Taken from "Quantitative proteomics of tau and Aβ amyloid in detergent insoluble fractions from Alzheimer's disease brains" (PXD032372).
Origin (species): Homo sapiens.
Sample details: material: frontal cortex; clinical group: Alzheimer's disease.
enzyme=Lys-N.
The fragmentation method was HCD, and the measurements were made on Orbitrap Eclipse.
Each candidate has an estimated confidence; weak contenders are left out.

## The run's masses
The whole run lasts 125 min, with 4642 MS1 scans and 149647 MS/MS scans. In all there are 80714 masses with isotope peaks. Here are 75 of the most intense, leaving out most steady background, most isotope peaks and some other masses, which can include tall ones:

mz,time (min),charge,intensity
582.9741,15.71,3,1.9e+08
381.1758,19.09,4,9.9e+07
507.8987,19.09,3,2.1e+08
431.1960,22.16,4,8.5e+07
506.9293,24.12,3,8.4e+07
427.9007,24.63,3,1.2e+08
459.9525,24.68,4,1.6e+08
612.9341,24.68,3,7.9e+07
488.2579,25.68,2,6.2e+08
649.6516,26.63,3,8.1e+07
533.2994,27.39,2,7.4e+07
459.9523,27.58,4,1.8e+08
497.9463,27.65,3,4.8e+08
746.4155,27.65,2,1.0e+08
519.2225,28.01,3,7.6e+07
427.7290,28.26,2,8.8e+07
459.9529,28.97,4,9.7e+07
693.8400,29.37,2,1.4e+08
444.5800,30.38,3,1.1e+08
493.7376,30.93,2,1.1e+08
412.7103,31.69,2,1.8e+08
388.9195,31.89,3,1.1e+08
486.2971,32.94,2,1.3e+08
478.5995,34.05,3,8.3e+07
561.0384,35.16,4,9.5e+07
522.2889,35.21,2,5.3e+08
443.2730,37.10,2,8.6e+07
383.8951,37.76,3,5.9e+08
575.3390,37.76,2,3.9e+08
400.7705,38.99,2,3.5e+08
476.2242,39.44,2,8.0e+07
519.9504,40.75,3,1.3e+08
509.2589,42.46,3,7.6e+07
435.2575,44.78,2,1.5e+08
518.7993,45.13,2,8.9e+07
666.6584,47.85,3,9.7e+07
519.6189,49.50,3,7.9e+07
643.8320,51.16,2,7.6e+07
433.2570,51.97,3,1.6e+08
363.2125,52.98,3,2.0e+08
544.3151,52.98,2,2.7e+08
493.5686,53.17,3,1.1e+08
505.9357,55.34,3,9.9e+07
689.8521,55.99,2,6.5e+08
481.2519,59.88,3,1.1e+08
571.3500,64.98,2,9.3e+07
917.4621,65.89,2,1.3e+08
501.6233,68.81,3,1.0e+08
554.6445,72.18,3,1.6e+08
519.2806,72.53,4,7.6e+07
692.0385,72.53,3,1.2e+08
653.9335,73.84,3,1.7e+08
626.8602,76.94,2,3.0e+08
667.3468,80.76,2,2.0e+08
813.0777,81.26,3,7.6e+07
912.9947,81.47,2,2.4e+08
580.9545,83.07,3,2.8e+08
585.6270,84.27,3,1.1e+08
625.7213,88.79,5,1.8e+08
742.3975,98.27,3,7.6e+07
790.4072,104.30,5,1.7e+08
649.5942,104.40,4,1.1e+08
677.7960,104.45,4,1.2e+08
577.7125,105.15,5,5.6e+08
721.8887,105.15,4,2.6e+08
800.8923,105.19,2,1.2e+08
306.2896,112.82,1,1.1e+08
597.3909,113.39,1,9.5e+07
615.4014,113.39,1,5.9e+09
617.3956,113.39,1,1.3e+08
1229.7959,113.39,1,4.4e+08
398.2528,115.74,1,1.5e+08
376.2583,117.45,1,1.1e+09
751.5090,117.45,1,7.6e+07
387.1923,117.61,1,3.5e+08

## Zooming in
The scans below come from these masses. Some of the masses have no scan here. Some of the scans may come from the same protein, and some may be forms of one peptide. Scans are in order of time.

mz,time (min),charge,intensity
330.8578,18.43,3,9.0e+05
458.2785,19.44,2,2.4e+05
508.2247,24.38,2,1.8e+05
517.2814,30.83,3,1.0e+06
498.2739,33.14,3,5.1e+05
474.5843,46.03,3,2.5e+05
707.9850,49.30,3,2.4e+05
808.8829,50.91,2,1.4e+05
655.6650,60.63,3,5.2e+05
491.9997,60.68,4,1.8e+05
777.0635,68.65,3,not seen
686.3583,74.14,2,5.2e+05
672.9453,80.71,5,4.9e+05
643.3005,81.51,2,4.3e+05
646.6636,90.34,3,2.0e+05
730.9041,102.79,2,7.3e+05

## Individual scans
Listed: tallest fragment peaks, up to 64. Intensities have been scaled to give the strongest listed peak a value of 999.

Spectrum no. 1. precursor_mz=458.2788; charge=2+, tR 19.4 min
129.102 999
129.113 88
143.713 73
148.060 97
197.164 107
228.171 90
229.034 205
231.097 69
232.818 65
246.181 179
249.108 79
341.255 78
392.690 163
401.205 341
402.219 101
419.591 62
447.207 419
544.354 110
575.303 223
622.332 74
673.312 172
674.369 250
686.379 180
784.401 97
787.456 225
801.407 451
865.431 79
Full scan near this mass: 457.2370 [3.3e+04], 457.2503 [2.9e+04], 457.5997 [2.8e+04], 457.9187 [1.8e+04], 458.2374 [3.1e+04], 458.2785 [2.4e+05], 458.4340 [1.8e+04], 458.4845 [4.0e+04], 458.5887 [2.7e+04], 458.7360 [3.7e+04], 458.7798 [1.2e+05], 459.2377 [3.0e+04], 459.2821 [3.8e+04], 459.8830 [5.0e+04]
Candidates, best first:
  KLVKPTTE - confident, 98%
Fragment matches: 148.060 = y1 | 249.108 = y2 | 447.207 = y4 | 575.303 = y5 | 674.369 = y6 | 787.456 = y7 | 341.255 = b3 | 231.097 = y2-H2O

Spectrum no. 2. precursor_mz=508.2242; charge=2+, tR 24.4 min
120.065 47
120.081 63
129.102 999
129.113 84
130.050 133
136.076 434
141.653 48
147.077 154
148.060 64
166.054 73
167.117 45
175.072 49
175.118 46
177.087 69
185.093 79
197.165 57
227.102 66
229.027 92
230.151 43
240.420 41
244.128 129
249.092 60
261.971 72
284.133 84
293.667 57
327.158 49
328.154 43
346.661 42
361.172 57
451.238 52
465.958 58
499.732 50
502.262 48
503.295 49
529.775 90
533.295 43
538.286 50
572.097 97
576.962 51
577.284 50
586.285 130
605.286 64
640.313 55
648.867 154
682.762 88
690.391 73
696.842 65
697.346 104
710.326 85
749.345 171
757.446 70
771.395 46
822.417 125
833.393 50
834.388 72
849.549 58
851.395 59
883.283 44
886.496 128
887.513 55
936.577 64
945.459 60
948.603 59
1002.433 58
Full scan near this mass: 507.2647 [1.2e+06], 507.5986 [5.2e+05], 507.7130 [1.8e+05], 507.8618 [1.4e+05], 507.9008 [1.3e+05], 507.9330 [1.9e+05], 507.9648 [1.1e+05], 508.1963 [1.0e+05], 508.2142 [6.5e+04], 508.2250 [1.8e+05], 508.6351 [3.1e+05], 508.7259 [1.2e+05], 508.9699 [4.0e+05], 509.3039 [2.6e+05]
Candidates, best first:
  KDVDGAYM(+15.99)T - probable, 85%
Fragment matches: 120.065 = y1 | 244.128 = b2 | 586.285 = b6 | 749.345 = b7 | 249.092 = y2-H2O | 227.102 = b2-NH3 | 136.076 = imm(Y)

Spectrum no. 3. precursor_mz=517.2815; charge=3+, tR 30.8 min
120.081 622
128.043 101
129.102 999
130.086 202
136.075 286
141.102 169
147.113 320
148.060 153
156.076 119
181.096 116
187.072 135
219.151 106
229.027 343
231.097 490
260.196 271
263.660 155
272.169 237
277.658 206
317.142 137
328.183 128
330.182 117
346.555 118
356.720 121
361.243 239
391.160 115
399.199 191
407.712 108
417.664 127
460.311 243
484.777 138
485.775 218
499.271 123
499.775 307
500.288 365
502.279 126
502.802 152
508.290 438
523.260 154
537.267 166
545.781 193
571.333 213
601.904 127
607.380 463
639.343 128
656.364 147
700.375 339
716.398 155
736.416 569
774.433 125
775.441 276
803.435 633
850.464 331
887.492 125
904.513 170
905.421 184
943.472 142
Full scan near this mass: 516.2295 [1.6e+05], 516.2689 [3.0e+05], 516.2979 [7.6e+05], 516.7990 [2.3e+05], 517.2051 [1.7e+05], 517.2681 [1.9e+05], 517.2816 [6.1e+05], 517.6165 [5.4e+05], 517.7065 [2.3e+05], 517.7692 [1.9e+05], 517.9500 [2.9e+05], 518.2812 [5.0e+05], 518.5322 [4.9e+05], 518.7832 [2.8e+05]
Candidates, best first:
  KRTNAENEFVTIK - confident, 99%
Fragment matches: 147.113 = y1 | 260.196 = y2 | 361.243 = y3 | 460.311 = y4 | 607.380 = y5 | 736.416 = y6 | 850.464 = y7 | 500.288 = b4 | 571.333 = b5 | 700.375 = b6 | 407.712 = b7++ | 943.472 = b8 | 129.102 = y1-H2O | 130.086 = y1-NH3 | 277.658 = b5-NH3++ | 399.199 = b7-NH3++ | 391.160 = NEF internal | 120.081 = imm(F)

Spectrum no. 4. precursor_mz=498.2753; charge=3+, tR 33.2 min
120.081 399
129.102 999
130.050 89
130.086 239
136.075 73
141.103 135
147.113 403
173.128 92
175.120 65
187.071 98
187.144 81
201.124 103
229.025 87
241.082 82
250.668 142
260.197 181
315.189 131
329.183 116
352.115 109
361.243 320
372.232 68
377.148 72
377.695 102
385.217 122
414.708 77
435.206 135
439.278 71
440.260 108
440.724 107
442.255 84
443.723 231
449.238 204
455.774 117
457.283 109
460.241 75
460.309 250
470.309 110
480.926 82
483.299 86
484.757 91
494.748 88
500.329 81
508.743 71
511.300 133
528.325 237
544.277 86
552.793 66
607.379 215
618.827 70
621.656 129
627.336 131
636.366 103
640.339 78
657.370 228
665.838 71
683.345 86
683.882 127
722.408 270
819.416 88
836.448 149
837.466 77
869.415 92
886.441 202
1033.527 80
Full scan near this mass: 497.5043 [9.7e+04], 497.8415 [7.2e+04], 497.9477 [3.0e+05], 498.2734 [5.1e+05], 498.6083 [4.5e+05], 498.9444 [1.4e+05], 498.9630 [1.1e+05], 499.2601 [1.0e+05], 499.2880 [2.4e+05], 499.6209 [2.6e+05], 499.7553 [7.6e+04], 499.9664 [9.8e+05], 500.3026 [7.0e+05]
Candidates, best first:
  KRTAAENDFVTLK - confident, 99%
Fragment matches: 147.113 = y1 | 260.197 = y2 | 361.243 = y3 | 460.309 = y4 | 607.379 = y5 | 722.408 = y6 | 836.448 = y7 | 457.283 = b4 | 528.325 = b5 | 657.370 = b6 | 329.183 = b6++ | 886.441 = b8 | 443.723 = b8++ | 129.102 = y1-H2O | 130.086 = y1-NH3 | 819.416 = y7-NH3 | 439.278 = b4-H2O | 440.260 = b4-NH3 | 511.300 = b5-NH3 | 640.339 = b6-NH3 | 377.695 = b7-NH3++ | 869.415 = b8-NH3 | 435.206 = b8-NH3++ | 508.743 = b9-NH3++ | 500.329 = a5 | 173.128 = VT-CO internal | 201.124 = VT internal | 377.148 = NDF internal | 120.081 = imm(F)

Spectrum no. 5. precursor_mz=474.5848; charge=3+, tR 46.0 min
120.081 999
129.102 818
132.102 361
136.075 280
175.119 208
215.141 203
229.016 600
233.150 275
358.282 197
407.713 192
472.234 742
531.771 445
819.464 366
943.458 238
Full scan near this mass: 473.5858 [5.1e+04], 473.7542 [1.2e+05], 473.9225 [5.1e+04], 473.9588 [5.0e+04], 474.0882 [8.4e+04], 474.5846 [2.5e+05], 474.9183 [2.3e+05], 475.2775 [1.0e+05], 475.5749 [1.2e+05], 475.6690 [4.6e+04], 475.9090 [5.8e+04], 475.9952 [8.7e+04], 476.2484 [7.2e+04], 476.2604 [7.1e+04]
Against scan 3, this peptide measures about 128.09 Da lighter. Recurring here: scan 3's b7++ and b8. Moved by the same mass: that scan's y2 to 132.102 (y1 here), y3 to 233.150 (y2 here).
Candidates, best first:
  KRTNAENEFVTI - probable, 90%
Fragment matches: 132.102 = y1 | 233.150 = y2 | 407.713 = b7++ | 943.458 = b8 | 472.234 = b8++ | 215.141 = y2-H2O | 120.081 = imm(F)

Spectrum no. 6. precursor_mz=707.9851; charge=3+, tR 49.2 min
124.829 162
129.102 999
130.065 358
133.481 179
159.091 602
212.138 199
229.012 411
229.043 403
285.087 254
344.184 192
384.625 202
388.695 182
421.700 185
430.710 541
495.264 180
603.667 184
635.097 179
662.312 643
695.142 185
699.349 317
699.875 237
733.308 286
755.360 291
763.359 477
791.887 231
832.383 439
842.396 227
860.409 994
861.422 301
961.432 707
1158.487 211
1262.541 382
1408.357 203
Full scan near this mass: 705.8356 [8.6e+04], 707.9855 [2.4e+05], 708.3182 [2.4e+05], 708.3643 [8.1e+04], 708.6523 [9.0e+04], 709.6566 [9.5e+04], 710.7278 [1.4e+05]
Candidates, best first:
  KVEDTC(+57.02)VEWDPTGGKGQES - probable, 90%
Fragment matches: 662.312 = y7 | 763.359 = y8 | 860.409 = y9 | 430.710 = y9++ | 832.383 = b7 | 961.432 = b8 | 1262.541 = b10 | 842.396 = y9-H2O | 421.700 = y9-H2O++ | 159.091 = imm(W)

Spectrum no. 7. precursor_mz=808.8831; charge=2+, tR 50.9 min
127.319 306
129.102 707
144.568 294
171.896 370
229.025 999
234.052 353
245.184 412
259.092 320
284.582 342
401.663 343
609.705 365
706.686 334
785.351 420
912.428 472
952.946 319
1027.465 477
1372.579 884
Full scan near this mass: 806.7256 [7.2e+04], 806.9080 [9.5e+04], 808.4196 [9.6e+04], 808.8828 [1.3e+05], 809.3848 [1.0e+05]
Candidates, best first:
  KPNVGC(+57.02)QQDSEELL - possible, 60%
Fragment matches: 245.184 = y2 | 912.428 = b8 | 1027.465 = b9 | 1372.579 = b12

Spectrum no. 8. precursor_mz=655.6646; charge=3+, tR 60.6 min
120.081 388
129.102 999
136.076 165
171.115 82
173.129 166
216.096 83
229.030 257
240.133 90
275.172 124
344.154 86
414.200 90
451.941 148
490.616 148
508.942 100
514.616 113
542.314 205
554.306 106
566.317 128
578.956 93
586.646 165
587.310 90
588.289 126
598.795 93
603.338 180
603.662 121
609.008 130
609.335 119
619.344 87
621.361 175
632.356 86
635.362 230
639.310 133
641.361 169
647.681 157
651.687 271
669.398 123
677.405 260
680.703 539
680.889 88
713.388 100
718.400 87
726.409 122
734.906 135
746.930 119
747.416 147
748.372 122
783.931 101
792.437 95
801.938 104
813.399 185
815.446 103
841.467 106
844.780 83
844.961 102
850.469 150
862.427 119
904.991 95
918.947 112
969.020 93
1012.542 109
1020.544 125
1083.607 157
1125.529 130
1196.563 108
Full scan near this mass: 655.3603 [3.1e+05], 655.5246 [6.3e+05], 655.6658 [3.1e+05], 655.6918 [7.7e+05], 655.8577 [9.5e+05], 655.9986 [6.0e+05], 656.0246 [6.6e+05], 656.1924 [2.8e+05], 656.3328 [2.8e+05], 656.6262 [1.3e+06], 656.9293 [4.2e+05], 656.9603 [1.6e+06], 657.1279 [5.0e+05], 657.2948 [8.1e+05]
Candidates, best first:
  KNVQDAIADAEQRGEHAL - probable, 90%
Fragment matches: 1125.529 = y10 | 1196.563 = y11 | 598.795 = y11++ | 748.372 = y14++ | 918.947 = y17++ | 813.399 = b15++ | 639.310 = b6-NH3

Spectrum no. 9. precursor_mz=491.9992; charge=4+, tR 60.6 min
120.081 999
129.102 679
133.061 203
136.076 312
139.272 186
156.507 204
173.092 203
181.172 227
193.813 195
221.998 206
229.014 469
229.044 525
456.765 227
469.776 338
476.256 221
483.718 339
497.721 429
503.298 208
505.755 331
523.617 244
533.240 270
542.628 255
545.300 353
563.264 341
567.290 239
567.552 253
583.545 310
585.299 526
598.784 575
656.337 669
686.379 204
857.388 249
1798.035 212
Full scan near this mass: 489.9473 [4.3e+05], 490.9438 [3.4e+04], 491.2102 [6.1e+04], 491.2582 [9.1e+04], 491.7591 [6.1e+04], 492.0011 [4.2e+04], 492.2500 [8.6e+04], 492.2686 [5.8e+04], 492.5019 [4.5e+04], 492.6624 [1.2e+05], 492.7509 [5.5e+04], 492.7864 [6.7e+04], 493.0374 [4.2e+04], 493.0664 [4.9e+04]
Candidates, best first:
  KNVQDAIADAEQRGEHAL - probable, 90%
Fragment matches: 505.755 = y9++ | 563.264 = y10++ | 598.784 = y11++ | 585.299 = b5 | 656.337 = b6 | 567.290 = b5-H2O

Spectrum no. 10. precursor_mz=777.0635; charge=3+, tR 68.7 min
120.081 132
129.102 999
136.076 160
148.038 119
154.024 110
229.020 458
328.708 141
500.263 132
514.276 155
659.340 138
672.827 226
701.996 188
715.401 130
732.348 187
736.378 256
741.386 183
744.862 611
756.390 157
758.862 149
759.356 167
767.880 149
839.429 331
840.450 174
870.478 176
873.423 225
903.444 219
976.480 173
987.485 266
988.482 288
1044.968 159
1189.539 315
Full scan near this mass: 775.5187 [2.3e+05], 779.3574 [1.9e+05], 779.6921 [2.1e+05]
Candidates, best first:
  KQISNLQQSISDAEQRGENAL - probable, 90%
Fragment matches: 659.340 = y6 | 987.485 = y9 | 1189.539 = y11 | 759.356 = y14++ | 514.276 = b9++ | 988.482 = y9 13C

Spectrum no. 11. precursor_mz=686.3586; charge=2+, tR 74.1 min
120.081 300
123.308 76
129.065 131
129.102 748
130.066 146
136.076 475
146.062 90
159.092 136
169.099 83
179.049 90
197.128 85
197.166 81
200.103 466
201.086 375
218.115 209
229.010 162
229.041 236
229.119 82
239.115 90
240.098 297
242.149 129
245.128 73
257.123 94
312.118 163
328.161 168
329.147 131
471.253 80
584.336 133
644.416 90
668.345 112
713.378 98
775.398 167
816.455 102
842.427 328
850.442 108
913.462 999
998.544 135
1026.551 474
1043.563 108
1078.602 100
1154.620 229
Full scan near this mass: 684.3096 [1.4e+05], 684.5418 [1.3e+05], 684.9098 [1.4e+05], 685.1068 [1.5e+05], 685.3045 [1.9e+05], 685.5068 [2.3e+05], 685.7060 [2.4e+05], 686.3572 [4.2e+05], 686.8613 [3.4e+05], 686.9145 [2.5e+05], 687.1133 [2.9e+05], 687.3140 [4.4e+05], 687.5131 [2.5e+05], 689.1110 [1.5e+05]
Candidates, best first:
  KLNDLEEALQQA - confident, 99%
Fragment matches: 218.115 = y2 | 471.253 = b4 | 584.336 = b5 | 713.378 = b6 | 842.427 = b7 | 913.462 = b8 | 1026.551 = b9 | 1154.620 = b10 | 200.103 = y2-H2O | 201.086 = y2-NH3 | 328.161 = y3-H2O | 329.147 = y3-NH3

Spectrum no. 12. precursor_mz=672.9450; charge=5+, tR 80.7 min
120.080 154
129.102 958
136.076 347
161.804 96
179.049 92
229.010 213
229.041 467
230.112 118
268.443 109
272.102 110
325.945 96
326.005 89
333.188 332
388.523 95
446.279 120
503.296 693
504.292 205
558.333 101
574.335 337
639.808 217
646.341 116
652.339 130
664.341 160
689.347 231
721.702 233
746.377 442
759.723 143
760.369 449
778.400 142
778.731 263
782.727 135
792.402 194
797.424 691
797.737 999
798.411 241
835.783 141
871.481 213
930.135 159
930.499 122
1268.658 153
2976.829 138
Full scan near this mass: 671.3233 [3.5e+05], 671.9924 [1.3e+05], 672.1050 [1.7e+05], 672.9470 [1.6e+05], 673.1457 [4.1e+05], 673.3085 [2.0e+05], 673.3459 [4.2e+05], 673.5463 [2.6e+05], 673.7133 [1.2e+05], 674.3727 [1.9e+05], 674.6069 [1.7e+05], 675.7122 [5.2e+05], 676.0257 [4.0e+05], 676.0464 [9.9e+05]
Candidates, best first:
  KYLDEDTIYHLQPSGRFVIGGPQGDAGLTGR - probable, 90%
Fragment matches: 333.188 = y3 | 446.279 = y4 | 503.296 = y5 | 574.335 = y6 | 689.347 = y7 | 746.377 = y8 | 639.808 = b10++ | 760.369 = b12++ | 721.702 = b18+++ | 778.400 = b20+++ | 797.424 = b21+++ | 120.080 = imm(F) | 136.076 = imm(Y) | 778.731 = b20+++ 13C

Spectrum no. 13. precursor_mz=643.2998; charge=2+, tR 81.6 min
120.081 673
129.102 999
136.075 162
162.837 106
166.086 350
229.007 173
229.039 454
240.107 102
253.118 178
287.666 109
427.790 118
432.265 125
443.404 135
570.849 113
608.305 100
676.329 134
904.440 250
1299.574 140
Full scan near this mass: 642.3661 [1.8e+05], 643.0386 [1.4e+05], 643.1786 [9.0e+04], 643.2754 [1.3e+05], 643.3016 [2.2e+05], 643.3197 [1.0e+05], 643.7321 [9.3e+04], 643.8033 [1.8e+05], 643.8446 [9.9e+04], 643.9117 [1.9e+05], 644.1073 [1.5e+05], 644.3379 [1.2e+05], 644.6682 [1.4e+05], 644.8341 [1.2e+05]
Candidates, best first:
  KGFVEDLDESF - confident, 99%
Fragment matches: 166.086 = y1 | 253.118 = y2 | 676.329 = b6 | 904.440 = b8 | 120.081 = imm(F)

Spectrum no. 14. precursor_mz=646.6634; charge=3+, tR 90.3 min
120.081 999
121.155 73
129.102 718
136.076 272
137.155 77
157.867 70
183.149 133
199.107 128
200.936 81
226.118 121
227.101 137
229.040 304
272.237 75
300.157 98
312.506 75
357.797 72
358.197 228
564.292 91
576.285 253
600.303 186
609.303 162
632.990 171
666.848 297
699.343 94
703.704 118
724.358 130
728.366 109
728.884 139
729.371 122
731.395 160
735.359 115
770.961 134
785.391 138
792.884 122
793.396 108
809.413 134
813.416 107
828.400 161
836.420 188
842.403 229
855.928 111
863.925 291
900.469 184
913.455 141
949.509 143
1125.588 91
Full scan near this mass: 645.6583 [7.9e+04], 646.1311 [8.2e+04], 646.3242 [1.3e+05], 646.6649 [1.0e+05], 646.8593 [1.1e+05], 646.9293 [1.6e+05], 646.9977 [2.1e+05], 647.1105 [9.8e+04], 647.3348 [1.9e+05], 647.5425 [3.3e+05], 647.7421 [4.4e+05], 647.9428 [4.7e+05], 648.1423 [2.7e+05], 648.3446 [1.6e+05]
Candidates, best first:
  KNDEIQNFIDTLHHTL - probable, 90%
Fragment matches: 836.420 = y7 | 949.509 = y8 | 600.303 = b5 | 728.366 = b6 | 842.403 = b7 | 609.303 = b10++ | 226.118 = b2-NH3 | 120.081 = imm(F)

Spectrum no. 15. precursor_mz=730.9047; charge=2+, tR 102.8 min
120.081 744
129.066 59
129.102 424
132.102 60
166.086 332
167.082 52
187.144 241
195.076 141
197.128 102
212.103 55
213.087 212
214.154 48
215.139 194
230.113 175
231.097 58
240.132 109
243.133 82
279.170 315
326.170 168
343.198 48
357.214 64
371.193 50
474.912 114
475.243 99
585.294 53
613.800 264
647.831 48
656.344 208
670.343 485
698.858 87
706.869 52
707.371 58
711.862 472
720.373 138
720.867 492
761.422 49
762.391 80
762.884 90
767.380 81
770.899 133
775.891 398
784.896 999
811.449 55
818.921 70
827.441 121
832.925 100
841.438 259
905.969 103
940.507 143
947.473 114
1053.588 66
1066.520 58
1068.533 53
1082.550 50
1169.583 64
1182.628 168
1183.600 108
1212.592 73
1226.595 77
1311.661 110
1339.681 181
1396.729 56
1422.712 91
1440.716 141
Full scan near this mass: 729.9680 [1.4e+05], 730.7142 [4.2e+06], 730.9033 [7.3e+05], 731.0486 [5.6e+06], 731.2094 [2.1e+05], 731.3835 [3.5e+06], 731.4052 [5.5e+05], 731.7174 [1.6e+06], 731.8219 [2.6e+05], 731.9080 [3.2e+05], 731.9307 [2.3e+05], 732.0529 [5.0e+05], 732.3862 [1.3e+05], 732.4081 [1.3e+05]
Candidates, best first:
  KVDLLNQEIEFL - probable, 85%
Fragment matches: 132.102 = y1 | 279.170 = y2 | 343.198 = b3 | 940.507 = b8 | 1053.588 = b9 | 1182.628 = b10 | 326.170 = b3-NH3 | 656.344 = b11-H2O++ | 120.081 = imm(F)
Probably co-isolated: KEVFTRFC(+57.02)TGLTQIETLF, 3+, precursor 730.71. Ions: 166.086 = y1 | 357.214 = b3 | 1068.533 = b8 | 1226.595 = b10 | 1339.681 = b11

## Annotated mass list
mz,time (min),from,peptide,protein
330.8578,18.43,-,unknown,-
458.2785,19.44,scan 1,KLVKPTTE,UBA6
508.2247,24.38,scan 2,KDVDGAYM(+15.99)T,"KRT1 (or a close relative), a contaminant"
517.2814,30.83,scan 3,KRTNAENEFVTIK,"KRT1 (or a close relative), a contaminant"
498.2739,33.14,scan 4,KRTAAENDFVTLK,"KRT2 (or a close relative), a contaminant"
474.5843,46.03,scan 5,KRTNAENEFVTI,"KRT1 (or a close relative), a contaminant"
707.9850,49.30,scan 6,KVEDTC(+57.02)VEWDPTGGKGQES,FSD1L
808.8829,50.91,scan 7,KPNVGC(+57.02)QQDSEELL (uncertain),"UBA6, if the peptide is right"
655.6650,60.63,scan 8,KNVQDAIADAEQRGEHAL,"KRT2 (or a close relative), a contaminant"
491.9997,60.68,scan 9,KNVQDAIADAEQRGEHAL,"KRT2 (or a close relative), a contaminant"
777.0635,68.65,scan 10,KQISNLQQSISDAEQRGENAL,"KRT1 (or a close relative), a contaminant"
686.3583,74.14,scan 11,KLNDLEEALQQA,"KRT2 (or a close relative), a contaminant"
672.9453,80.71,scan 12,KYLDEDTIYHLQPSGRFVIGGPQGDAGLTGR,MAT2A
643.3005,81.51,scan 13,KGFVEDLDESF,TMX3
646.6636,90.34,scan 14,KNDEIQNFIDTLHHTL,FSD1L
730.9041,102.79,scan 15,KVDLLNQEIEFL,"KRT2 (or a close relative), a contaminant"

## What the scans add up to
- Scans 2, 3, 5 and 10: 4 peptides of Keratin, type II cytoskeletal 1 (KRT1, P04264), a common contaminant. These scans cover residues 276-297 and 417-437 of its 644 residues.
- Scans 4, 8, 9, 11 and 15: 4 peptides of Keratin, type II cytoskeletal 2 epidermal (KRT2, P35908), a common contaminant. These scans cover residues 274-286, 302-313, 418-435 and 441-452 of its 639 residues.
- Scans 6 and 14: 2 peptides of FSD1-like protein (FSD1L, Q9BXM9). These scans cover residues 50-65 and 314-332 of its 530 residues.